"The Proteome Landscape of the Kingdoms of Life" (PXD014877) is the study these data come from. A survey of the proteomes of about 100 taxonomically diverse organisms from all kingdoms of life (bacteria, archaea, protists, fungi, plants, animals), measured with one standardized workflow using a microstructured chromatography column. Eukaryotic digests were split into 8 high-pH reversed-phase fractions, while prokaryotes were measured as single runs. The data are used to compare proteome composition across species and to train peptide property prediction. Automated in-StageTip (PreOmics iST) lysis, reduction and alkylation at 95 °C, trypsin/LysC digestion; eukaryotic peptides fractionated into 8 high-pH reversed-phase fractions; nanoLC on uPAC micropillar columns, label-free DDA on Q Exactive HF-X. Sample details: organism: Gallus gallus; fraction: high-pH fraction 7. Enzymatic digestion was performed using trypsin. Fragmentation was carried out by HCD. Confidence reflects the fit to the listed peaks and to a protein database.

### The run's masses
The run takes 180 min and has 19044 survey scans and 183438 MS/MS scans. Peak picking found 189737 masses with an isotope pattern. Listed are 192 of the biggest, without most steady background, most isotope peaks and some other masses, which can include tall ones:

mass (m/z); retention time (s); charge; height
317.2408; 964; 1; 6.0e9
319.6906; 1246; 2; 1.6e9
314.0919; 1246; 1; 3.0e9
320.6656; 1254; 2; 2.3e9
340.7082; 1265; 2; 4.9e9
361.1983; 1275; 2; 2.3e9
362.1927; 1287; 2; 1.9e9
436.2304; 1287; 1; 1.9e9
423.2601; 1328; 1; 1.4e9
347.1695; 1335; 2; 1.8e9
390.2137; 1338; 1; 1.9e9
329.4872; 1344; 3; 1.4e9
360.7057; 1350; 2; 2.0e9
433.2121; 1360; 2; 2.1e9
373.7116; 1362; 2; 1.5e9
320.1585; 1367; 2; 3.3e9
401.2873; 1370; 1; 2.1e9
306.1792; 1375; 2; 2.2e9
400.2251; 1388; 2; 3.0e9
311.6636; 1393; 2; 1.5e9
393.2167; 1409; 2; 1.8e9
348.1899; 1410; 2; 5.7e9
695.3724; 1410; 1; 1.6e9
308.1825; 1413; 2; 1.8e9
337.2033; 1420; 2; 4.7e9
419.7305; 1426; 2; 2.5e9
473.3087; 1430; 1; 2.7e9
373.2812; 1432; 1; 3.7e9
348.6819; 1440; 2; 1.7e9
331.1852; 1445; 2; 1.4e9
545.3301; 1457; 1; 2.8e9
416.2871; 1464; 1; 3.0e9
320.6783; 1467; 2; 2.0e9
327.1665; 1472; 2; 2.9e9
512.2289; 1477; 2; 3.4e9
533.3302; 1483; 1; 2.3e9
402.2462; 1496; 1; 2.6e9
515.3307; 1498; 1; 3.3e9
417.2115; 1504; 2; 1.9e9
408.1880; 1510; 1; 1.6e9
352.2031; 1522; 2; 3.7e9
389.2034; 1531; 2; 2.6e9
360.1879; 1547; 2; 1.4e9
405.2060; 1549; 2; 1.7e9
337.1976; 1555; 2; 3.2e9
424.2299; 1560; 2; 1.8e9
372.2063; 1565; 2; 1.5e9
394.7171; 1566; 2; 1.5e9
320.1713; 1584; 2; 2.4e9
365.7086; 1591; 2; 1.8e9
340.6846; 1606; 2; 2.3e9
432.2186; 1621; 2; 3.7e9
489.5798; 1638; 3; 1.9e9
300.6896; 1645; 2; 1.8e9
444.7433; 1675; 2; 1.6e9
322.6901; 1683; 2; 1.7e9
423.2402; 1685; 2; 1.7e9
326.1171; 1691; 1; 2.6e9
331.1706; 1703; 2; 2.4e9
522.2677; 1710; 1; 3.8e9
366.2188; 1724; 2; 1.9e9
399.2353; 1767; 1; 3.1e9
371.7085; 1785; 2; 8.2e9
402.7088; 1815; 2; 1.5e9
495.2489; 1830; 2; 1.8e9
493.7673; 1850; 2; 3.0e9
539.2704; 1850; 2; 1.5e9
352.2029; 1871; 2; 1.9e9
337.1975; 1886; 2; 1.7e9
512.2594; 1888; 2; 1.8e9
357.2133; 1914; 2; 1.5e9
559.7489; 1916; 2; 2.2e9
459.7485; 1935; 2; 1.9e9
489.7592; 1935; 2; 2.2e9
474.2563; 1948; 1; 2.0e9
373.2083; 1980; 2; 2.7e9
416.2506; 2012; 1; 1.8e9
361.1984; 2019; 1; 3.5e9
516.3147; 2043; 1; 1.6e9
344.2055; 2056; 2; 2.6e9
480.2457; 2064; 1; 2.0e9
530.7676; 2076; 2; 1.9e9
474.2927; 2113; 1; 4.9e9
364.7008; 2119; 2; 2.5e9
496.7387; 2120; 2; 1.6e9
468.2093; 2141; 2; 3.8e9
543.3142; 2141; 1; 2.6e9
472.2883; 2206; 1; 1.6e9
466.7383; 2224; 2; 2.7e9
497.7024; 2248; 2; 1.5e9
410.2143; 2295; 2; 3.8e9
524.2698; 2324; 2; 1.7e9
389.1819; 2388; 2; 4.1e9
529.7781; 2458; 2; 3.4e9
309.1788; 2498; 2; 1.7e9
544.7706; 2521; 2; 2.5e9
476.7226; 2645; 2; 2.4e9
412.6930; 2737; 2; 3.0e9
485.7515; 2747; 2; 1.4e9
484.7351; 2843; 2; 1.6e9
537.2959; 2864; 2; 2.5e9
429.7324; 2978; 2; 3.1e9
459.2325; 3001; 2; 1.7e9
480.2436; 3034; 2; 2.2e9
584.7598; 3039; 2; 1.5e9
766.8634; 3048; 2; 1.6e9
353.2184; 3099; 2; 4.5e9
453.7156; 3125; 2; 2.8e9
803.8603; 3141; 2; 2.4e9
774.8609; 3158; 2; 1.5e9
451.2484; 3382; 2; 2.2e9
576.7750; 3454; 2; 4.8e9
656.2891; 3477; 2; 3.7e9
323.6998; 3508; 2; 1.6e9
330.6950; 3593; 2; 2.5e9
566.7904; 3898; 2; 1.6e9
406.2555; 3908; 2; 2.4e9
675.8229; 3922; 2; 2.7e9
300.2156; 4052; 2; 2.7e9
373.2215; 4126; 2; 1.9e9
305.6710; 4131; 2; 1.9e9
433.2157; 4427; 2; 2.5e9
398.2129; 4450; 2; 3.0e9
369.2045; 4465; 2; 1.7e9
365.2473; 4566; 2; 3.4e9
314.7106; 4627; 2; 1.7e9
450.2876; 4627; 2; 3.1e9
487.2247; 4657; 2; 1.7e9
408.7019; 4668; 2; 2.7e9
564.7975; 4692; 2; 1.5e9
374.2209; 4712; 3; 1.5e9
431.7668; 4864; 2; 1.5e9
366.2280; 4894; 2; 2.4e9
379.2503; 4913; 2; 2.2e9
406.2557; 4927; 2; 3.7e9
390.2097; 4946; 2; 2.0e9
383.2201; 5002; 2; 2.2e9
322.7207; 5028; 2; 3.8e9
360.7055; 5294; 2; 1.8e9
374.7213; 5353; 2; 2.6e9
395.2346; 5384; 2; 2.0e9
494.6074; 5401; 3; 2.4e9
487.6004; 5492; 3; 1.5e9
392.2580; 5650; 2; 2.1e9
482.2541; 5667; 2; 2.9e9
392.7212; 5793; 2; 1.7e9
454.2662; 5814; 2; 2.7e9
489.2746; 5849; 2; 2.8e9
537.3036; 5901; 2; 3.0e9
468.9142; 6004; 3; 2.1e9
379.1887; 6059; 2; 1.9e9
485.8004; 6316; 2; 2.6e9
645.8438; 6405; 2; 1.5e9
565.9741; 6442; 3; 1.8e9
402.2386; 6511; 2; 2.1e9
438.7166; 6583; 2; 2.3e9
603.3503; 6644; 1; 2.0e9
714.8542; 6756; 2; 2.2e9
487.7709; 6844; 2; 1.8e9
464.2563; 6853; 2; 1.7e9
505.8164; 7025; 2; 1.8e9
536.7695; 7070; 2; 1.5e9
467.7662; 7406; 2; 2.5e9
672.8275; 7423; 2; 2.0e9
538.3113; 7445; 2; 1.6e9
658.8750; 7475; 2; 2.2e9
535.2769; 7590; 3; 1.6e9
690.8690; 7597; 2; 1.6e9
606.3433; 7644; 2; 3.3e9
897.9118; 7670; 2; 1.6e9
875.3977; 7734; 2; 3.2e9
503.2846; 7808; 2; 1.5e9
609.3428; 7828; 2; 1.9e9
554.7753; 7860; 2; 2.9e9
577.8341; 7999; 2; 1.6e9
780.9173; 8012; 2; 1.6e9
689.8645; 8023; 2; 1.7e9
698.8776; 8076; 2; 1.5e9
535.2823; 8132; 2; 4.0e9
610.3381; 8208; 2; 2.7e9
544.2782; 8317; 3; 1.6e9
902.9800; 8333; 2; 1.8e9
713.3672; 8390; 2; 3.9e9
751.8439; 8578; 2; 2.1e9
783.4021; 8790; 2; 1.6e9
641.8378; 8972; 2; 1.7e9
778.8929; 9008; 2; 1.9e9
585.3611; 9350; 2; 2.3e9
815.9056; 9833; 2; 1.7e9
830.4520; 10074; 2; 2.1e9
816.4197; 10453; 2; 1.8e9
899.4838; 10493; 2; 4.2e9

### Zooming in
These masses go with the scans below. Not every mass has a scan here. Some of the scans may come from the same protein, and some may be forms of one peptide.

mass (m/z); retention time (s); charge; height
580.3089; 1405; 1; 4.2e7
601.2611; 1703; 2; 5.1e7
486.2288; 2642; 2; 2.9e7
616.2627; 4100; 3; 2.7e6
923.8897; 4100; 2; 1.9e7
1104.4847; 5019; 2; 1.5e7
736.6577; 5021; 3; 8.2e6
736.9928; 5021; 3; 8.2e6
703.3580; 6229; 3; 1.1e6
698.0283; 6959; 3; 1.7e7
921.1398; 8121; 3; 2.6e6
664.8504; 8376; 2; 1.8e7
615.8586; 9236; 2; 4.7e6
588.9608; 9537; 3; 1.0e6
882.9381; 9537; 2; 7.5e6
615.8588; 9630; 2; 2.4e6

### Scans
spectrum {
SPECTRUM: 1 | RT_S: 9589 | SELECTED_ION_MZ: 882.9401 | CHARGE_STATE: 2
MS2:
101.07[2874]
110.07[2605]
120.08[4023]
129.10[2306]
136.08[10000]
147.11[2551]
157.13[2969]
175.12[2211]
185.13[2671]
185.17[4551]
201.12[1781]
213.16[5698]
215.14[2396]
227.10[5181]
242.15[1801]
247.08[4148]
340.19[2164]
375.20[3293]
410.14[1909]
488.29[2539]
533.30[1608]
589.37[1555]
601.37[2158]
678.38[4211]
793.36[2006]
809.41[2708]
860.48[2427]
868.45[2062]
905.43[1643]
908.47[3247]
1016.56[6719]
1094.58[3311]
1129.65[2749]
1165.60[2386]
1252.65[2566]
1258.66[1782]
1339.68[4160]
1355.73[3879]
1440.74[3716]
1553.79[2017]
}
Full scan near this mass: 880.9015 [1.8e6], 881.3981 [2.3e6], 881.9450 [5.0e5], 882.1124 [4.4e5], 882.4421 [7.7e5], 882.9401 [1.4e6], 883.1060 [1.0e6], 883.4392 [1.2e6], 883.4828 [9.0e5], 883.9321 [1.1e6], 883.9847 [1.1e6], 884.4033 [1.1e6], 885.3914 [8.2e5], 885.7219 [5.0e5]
Peak labels: y1-H2O 129.10 | imm. Y 136.08 | y1 147.11 | b2 247.08 | int(PEI) 340.19 | y3 375.20 | b3 410.14 | y4 488.29 | y5 601.37 | y12^2 678.38 | y7 860.48 | y9 1016.56 | y10 1129.65 | y11 1258.66 | y12 1355.73
Top candidate: MDYPEIGVC(cam)VIINNK - secure, 99%
Protein: Caspase-3 (CASP3, O93417)
Probably co-isolated: LVLTSSASVVFEGTDIK (2+), giving b2 213.16 | y5 533.30 | y7 809.41 | y10 1094.58 | y12 1252.65 | y13 1339.68

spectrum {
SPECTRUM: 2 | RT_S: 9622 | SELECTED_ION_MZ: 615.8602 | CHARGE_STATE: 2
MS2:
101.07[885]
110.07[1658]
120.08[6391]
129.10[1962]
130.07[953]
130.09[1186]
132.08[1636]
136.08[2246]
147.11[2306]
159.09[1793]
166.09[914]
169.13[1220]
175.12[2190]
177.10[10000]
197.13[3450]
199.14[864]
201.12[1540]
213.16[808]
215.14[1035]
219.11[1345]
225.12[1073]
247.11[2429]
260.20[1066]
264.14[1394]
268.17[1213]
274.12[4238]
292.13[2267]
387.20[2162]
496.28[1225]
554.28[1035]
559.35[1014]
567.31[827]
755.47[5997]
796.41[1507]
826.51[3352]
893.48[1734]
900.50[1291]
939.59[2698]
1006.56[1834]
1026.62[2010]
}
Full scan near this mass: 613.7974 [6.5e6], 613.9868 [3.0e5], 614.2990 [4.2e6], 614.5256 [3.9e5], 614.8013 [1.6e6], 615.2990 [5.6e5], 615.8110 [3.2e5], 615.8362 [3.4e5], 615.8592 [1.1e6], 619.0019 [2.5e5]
Peak labels: imm. F 120.08 | y1-H2O 129.10 | y1-NH3 130.09 | y1 147.11 | int(PV-CO) 169.13 | a1 177.10 | int(PV) 197.13 | int(SL) 201.12 | y2 260.20 | a2 264.14 | int(APV) 268.17 | b2-H2O 274.12 | b2 292.13 | b3-H2O 387.20 | int(PVAVE) 496.28 | y5 559.35 | y7 755.47 | y8 826.51 | y9 939.59 | y10 1026.62
Top candidate: (cam)-FSLAPVAVELK - probable, 85%
Protein: a variant or close relative of Phosphoglycerate kinase (PGK, P51903)

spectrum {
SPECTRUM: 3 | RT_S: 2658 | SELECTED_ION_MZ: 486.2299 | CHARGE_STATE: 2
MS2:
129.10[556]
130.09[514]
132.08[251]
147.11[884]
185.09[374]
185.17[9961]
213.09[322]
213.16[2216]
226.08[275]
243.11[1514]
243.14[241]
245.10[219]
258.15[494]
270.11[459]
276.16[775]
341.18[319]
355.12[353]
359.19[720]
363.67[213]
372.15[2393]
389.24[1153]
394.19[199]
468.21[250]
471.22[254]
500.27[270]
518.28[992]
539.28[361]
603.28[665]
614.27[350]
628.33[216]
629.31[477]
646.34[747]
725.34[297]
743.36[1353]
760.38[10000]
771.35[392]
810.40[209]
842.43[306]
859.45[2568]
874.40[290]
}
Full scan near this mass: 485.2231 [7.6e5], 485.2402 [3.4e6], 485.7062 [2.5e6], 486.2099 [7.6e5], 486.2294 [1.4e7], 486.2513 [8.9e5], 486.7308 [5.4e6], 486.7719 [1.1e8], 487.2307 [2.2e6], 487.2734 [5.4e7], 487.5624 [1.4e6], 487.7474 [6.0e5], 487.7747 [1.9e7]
Peak labels: y1-H2O 129.10 | y1-NH3 130.09 | y1 147.11 | a2 185.09 | b2 213.09 | b3 270.11 | y3-H2O 341.18 | y3 359.19 | y5-CH4SO 539.28 | y5 603.28 | y8-CH4SO 810.40 | y8 874.40
Top candidate: PDGVPM(ox)PDK - probable, 90%
Protein: Phosphoglycerate kinase (PGK, P51903) (or a close relative)

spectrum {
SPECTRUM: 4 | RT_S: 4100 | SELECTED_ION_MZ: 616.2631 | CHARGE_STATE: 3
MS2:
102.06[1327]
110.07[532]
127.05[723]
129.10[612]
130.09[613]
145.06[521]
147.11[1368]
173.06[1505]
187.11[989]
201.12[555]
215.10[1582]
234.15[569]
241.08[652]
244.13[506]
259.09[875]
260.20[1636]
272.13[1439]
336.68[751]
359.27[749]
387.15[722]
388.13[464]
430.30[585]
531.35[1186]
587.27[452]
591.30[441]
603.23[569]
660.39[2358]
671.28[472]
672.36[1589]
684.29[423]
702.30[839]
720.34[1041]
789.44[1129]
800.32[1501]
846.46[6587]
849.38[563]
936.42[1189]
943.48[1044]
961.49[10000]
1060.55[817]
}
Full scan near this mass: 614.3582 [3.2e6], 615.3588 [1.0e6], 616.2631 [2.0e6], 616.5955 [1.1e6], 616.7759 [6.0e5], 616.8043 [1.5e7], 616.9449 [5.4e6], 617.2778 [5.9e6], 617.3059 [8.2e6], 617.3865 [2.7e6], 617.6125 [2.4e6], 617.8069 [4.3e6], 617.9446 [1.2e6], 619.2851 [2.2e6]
Peak labels: a1 102.06 | b2-H2O 241.08 | b2 259.09 | b3 388.13 | y7 943.48
Top candidate: EEEEEEEEEEQPRR - uncertain, 45%; alternatively SEPSPDAPESPSSC(cam)SPSK isolated at M+1 - outside chance, 5%
More than one sequence is compatible with the scan.
Protein: DDB1- and CUL4-associated factor 8 (DCAF8, Q5TAQ9, Homo sapiens), if the peptide is right

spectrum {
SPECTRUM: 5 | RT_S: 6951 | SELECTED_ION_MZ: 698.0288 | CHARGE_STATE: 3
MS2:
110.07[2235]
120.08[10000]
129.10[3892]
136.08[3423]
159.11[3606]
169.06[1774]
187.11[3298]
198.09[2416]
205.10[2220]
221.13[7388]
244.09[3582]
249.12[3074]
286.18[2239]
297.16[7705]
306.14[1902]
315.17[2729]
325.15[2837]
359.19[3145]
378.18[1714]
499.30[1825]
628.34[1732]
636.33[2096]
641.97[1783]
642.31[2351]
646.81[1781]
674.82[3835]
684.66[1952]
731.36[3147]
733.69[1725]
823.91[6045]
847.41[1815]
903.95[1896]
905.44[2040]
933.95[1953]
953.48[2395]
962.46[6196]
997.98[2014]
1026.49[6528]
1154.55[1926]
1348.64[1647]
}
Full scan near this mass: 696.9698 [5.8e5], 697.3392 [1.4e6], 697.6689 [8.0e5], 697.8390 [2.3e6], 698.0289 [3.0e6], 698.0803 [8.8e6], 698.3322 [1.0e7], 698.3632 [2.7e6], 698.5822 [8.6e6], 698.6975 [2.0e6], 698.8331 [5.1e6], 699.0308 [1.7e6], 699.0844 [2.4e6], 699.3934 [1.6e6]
Peak labels: imm. H 110.07 | y1-H2O 129.10 | a2 159.11 | b2 187.11 | b3 286.18 | y3 359.19 | y15^2 847.41 | y16^2 903.95 | y17^2 953.48
Top candidate: SVVLMSH(cam)LGRPDGVPMPDK - outside chance, 25%
Protein: Phosphoglycerate kinase (PGK, P51903) (or a close relative), if the peptide is right

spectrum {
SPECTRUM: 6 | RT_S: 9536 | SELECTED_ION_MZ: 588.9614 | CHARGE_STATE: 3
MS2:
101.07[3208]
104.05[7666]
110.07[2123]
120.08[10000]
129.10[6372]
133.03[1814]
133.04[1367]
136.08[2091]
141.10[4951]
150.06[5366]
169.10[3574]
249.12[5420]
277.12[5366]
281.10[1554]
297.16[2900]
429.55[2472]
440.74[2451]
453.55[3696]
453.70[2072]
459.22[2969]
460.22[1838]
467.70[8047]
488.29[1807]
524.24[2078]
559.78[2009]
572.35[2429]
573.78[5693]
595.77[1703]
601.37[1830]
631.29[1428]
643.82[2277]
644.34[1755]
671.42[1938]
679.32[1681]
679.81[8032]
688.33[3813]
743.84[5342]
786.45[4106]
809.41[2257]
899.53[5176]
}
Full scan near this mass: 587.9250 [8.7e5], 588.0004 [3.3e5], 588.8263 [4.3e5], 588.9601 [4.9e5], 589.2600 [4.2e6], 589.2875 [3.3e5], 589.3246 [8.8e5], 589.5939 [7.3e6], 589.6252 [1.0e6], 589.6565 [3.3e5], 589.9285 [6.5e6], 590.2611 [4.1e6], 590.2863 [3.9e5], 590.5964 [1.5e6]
Peak labels: imm. M 104.05 | y1-H2O 129.10 | imm. C(cam) 133.04 | imm. Y 136.08 | y4 488.29 | y5 601.37
Top candidate: MDYPEIGVC(cam)VIINNK - uncertain, 60%
Protein: Caspase-3 (CASP3, O93417), if the peptide is right

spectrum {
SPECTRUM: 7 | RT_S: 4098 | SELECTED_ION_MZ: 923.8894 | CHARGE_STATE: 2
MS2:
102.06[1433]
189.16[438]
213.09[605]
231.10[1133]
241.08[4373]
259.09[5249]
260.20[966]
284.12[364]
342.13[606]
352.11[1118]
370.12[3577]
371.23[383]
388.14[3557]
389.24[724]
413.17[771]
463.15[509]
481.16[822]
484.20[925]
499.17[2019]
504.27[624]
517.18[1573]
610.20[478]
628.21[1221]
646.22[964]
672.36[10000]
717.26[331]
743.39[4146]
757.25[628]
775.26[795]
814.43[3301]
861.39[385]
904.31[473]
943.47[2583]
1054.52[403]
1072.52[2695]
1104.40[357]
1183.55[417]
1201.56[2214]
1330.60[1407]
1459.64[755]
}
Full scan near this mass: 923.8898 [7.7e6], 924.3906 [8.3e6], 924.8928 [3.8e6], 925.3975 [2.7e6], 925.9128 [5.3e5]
Peak labels: a1 102.06 | a2 231.10 | b2-H2O 241.08 | b2 259.09 | b3-H2O 370.12 | b3 388.14 | int(EEQP) 484.20 | b4-H2O 499.17 | b4 517.18 | b5-H2O 628.21 | b5 646.22 | b6-H2O 757.25 | b6 775.26 | y6 814.43 | b7 904.31 | y7 943.47 | y8-H2O 1054.52 | y8 1072.52 | y9-H2O 1183.55 | y9 1201.56 | y10 1330.60 | y11 1459.64
Top candidate: EEEEEEEEEEQPRR - probable, 90%
Protein: DDB1- and CUL4-associated factor 8 (DCAF8, Q5TAQ9, Homo sapiens)

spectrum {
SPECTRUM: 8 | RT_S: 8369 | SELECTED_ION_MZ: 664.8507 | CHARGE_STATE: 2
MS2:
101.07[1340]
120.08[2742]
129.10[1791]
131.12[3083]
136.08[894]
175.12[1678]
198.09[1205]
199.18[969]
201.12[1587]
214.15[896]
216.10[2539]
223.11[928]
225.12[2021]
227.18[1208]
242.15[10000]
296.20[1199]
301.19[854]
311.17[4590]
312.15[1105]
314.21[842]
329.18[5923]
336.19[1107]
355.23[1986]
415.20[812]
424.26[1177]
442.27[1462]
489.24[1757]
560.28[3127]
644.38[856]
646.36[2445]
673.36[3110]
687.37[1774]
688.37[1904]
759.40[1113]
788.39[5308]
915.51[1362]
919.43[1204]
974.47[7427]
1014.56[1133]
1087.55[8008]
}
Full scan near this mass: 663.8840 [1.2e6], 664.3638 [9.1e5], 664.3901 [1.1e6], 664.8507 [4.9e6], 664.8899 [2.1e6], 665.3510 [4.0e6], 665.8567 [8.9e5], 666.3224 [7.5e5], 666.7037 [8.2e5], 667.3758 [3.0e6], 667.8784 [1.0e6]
Peak labels: imm. Q 101.07 | y1 175.12 | a2 214.15 | b2-NH3 225.12 | b2 242.15 | b3 355.23 | y3-NH3 415.20 | y4 489.24 | y5 560.28 | y6 673.36 | y7 788.39 | y8 974.47 | y9 1087.55
Top candidate: LQLWDIAGQER - secure, 99%
Protein: Ras-related protein Rab-32 (RAB32, Q13637, Homo sapiens) (or a close relative)

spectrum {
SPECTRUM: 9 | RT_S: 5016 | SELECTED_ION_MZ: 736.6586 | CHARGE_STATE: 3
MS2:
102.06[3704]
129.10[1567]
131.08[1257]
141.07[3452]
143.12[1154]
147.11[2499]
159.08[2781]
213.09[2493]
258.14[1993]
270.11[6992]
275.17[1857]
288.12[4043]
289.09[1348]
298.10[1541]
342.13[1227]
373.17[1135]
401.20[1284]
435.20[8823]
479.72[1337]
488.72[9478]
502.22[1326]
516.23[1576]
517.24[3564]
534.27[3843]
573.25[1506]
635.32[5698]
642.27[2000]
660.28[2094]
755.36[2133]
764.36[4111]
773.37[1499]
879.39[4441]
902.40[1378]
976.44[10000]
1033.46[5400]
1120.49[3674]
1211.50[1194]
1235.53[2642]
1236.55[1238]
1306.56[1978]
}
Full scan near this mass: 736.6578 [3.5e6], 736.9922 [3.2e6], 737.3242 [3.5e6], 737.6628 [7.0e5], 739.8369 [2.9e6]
Peak labels: imm. E 102.06 | y1-H2O 129.10 | a2 131.08 | b2-H2O 141.07 | y1 147.11 | b2 159.08 | int(PD) 213.09 | y2-NH3 258.14 | b3-H2O 270.11 | y2 275.17 | b3 288.12 | int(C(cam)Q) 289.09 | int(PDE) 342.13 | int(LDSG) 373.17 | b4 401.20 | y3 435.20 | y8-H2O^2 479.72 | y8^2 488.72 | b5 516.23 | y9^2 517.24 | y4 534.27 | y5 635.32 | b7-H2O 642.27 | b7 660.28 | b8-H2O 755.36 | y6 764.36 | b8 773.37 | y7 879.39 | b9 902.40 | y8 976.44 | y9 1033.46 | y10 1120.49 | y11 1235.53 | y12 1306.56
Top candidate: GTELDSGIEADSGPDETVC(cam)QK - secure, 99%
Protein: Caspase-3 (CASP3, O93417)

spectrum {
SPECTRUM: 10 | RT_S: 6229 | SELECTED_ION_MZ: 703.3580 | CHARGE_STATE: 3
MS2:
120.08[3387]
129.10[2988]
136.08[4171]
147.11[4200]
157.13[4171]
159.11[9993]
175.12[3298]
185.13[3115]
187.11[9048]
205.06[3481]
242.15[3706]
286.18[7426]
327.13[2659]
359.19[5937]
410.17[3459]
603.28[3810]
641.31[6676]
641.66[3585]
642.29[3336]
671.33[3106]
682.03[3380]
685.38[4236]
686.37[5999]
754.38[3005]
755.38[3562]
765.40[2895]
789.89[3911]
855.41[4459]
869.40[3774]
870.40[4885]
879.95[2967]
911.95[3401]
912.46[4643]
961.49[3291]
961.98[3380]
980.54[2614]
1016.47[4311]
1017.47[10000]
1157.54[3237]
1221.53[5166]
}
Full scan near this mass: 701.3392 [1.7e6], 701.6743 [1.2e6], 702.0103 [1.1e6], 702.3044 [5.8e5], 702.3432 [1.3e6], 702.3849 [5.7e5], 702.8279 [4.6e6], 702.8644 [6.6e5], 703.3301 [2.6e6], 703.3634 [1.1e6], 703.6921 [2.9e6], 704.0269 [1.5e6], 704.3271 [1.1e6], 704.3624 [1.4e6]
Peak labels: y1-H2O 129.10 | y1 147.11 | a2 159.11 | b2 187.11 | b3 286.18 | y3 359.19 | y5 603.28 | prec-CH4SO^3 682.03 | y14^2 789.89 | y15^2 855.41 | y16-CH4SO^2 879.95 | y16^2 911.95 | y16^2 isotope 912.46 | y17^2 961.49
Top candidate: SVVLMSH(cam)LGRPDGVPM(ox)PDK - outside chance, 30%
Protein: Phosphoglycerate kinase (PGK, P51903) (or a close relative), if the peptide is right

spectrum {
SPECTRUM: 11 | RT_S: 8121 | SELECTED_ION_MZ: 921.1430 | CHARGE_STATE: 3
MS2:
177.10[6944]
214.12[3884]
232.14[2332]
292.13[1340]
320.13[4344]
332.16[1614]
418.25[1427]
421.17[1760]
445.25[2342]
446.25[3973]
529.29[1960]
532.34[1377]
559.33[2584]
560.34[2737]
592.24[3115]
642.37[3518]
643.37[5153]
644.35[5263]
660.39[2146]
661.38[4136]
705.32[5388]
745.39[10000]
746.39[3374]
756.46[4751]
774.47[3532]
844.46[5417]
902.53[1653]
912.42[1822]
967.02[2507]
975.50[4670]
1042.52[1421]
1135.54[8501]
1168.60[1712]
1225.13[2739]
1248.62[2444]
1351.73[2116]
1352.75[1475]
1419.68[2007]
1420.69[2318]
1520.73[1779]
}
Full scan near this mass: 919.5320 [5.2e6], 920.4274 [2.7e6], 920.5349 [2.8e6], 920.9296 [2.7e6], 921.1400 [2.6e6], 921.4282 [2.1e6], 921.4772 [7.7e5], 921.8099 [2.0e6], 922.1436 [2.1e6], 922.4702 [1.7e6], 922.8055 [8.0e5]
Peak labels: b3 214.12 | y18^2 967.02 | y10 1042.52 | y22^2 1225.13 | y13 1351.73
Top candidate: GGVVNC(cam)LEPHPHLPVLATSGLDHDVK - uncertain, 60%
Protein: DDB1- and CUL4-associated factor 8 (DCAF8, Q5TAQ9, Homo sapiens), if the peptide is right

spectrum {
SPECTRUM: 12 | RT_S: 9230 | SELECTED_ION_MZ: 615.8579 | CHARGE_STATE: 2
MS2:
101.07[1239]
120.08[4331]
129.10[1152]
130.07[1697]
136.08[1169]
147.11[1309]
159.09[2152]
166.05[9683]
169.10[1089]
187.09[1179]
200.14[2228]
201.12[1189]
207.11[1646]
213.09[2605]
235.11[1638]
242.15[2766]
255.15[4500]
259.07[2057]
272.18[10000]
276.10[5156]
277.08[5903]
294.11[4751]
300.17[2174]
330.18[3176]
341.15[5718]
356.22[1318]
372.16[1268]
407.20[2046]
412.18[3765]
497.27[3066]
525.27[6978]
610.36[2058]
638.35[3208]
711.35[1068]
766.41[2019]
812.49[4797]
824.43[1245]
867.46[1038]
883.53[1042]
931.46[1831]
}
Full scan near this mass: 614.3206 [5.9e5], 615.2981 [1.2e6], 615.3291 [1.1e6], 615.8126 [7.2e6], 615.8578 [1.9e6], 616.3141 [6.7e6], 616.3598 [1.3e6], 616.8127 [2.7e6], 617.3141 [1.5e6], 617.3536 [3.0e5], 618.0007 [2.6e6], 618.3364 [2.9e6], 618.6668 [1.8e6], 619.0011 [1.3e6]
Peak labels: imm. F 120.08 | y1-H2O 129.10 | y1 147.11 | a2 207.11 | b2 235.11 | y5-NH3^2 300.17 | b3-H2O 330.18 | y7 812.49 | y8 883.53
Top candidate: FSLAPVAVE(cam)LK - outside chance, 35%
Protein: a variant or close relative of Phosphoglycerate kinase (PGK, P51903), if the peptide is right

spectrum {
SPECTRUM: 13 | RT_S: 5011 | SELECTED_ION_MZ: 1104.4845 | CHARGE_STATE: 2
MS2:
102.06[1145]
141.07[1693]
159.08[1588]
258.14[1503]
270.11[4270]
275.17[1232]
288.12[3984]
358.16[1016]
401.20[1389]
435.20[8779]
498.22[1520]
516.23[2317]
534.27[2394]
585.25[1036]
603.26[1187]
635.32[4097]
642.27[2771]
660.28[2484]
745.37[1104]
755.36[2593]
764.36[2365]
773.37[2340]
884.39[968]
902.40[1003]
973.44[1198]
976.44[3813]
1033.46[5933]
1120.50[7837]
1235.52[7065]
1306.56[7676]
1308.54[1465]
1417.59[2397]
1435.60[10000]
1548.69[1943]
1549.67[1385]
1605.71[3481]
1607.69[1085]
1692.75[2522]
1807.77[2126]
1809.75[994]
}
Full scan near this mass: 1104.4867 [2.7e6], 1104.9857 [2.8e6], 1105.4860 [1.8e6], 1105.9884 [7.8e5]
The same neutral mass as scan 9, at another charge and at about the same time. Recurring here: that scan's y4, y5, y6, y8, y9, y10, y11 and y12.
Peak labels: imm. E 102.06 | b2-H2O 141.07 | b2 159.08 | y2-NH3 258.14 | b3-H2O 270.11 | y2 275.17 | b3 288.12 | int(ELD) 358.16 | b4 401.20 | y3 435.20 | b5-H2O 498.22 | b5 516.23 | y4 534.27 | b6-H2O 585.25 | b6 603.26 | y5 635.32 | b7-H2O 642.27 | b7 660.28 | a8 745.37 | b8-H2O 755.36 | y6 764.36 | b8 773.37 | b9-H2O 884.39 | b9 902.40 | b10 973.44 | y8 976.44 | y9 1033.46 | y10 1120.50 | y11 1235.52 | y12 1306.56 | y13-H2O 1417.59 | y13 1435.60 | y14 1548.69 | y15 1605.71 | y16 1692.75 | y17 1807.77
Top candidate: GTELDSGIEADSGPDETVC(cam)QK - secure, 99%
Protein: Caspase-3 (CASP3, O93417)

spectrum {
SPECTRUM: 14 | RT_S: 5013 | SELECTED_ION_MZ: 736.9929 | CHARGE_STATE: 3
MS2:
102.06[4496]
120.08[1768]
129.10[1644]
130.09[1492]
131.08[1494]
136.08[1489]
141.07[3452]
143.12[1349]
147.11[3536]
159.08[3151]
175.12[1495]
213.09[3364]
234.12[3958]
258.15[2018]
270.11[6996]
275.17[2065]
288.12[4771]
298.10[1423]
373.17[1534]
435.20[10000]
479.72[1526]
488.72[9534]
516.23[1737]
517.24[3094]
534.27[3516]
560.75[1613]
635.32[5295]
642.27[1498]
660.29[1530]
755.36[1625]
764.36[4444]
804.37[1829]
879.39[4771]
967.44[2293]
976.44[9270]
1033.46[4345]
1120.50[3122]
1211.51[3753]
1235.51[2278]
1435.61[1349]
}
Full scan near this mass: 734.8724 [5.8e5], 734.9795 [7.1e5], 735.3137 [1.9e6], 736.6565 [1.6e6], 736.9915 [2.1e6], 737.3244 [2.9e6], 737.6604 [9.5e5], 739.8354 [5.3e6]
Peak labels: imm. E 102.06 | y1-H2O 129.10 | y1-NH3 130.09 | a2 131.08 | b2-H2O 141.07 | y1 147.11 | b2 159.08 | int(PD) 213.09 | y2-NH3 258.15 | b3-H2O 270.11 | y2 275.17 | b3 288.12 | int(LDSG) 373.17 | y3 435.20 | y8-H2O^2 479.72 | y8^2 488.72 | b5 516.23 | y9^2 517.24 | y4 534.27 | y10^2 560.75 | y5 635.32 | b7-H2O 642.27 | b7 660.29 | b8-H2O 755.36 | y6 764.36 | y7 879.39 | y8 976.44 | y9 1033.46 | y10 1120.50 | y13 1435.61
Top candidate: GTELDSGIEADSGPDETVC(cam)QK isolated at M+1 - secure, 99%
Protein: Caspase-3 (CASP3, O93417)

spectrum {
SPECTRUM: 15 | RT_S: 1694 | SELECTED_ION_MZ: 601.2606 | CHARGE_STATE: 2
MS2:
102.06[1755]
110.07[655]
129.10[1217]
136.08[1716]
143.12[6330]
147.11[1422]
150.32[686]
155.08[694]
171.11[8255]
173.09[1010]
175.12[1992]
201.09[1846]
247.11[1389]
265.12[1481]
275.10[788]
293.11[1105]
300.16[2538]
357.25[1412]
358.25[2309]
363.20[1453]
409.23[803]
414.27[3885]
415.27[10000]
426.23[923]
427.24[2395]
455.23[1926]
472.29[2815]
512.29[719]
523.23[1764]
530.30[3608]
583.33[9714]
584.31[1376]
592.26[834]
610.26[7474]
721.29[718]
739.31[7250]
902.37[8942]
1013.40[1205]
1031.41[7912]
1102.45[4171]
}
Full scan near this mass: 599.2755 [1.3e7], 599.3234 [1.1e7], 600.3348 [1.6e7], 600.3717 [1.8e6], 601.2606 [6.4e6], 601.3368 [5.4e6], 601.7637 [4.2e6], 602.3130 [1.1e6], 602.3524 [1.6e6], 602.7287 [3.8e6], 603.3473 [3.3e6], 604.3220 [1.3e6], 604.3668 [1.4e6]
Peak labels: imm. E 102.06 | imm. Y 136.08 | a2 143.12 | b2 171.11 | int(AE-CO) 173.09 | y1 175.12 | int(AE) 201.09 | int(EY-CO) 265.12 | int(EY-H2O) 275.10 | int(EY) 293.11 | b3 300.16 | y3 363.20 | y4 523.23 | b5 592.26 | y5 610.26 | y6-H2O 721.29 | y6 739.31 | y7 902.37 | y8-H2O 1013.40 | y8 1031.41 | y9 1102.45
Top candidate: VAEYESC(cam)STR - secure, 99%
Protein: Caspase-3 (CASP3, O93417)

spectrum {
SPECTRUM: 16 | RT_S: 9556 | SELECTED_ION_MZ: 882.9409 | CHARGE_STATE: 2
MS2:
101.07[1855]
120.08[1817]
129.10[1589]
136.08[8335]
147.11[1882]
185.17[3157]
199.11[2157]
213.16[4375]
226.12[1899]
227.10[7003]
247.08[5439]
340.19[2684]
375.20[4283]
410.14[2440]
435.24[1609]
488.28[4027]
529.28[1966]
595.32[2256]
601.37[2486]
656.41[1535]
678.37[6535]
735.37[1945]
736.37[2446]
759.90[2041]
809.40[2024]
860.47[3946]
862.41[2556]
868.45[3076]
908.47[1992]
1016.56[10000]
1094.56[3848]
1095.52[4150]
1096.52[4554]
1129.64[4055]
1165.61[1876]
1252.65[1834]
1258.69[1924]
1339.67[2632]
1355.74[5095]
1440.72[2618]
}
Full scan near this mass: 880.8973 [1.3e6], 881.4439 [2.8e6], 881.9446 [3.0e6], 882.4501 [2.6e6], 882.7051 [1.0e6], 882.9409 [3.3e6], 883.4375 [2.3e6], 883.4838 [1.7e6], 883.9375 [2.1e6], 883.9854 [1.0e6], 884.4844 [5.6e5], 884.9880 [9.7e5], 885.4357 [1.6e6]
Same precursor as scan 1. Recurring here: scan 1's y4, y5, y7, y9, y10, y11, y12 and y12^2.
Peak labels: y1-H2O 129.10 | imm. Y 136.08 | y1 147.11 | int(PE-CO) 199.11 | int(PE) 227.10 | b2 247.08 | int(PEI) 340.19 | y3 375.20 | b3 410.14 | y4 488.28 | y5 601.37 | y12^2 678.37 | y13^2 759.90 | y7 860.47 | y9 1016.56 | y10 1129.64 | y11 1258.69 | y12 1355.74
Top candidate: MDYPEIGVC(cam)VIINNK - secure, 99%
Protein: Caspase-3 (CASP3, O93417)
Probably co-isolated: LVLTSSASVVFEGTDIK (2+), giving b2 213.16 | y7 809.40 | y8 908.47 | y11 1165.61 | y12 1252.65 | y13 1339.67 | y14 1440.72

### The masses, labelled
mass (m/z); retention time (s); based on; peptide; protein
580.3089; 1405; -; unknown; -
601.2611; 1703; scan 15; VAEYESC(cam)STR; CASP3
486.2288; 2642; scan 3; PDGVPM(ox)PDK; PGK (or a close relative)
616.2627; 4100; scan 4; EEEEEEEEEEQPRR (only a guess); DCAF8, if the peptide is right
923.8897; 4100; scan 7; EEEEEEEEEEQPRR; DCAF8
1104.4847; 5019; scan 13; GTELDSGIEADSGPDETVC(cam)QK; CASP3
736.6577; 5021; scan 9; GTELDSGIEADSGPDETVC(cam)QK; CASP3
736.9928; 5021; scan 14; GTELDSGIEADSGPDETVC(cam)QK isolated at M+1; CASP3
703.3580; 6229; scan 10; SVVLMSH(cam)LGRPDGVPM(ox)PDK (only a guess); PGK (or a close relative), if the peptide is right
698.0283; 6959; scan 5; SVVLMSH(cam)LGRPDGVPMPDK (only a guess); PGK (or a close relative), if the peptide is right
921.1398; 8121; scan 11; GGVVNC(cam)LEPHPHLPVLATSGLDHDVK (uncertain); DCAF8, if the peptide is right
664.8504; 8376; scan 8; LQLWDIAGQER; RAB32 (or a close relative)
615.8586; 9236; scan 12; FSLAPVAVE(cam)LK (only a guess); a variant or close relative of PGK, if the peptide is right
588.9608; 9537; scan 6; MDYPEIGVC(cam)VIINNK (uncertain); CASP3, if the peptide is right
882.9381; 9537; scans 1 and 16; MDYPEIGVC(cam)VIINNK; CASP3
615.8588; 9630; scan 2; (cam)-FSLAPVAVELK; a variant or close relative of PGK

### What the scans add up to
- Scans 1, 9, 13, 14, 15 and 16: 3 peptides of Caspase-3 (CASP3, O93417). These scans cover residues 47-61, 173-193 and 250-259 of its 283 residues. Scan 6 may belong here too.
- Scans 2 and 3: 2 peptides of Phosphoglycerate kinase (PGK, P51903) or of its close relatives. Scans 5, 10 and 12 may belong here too.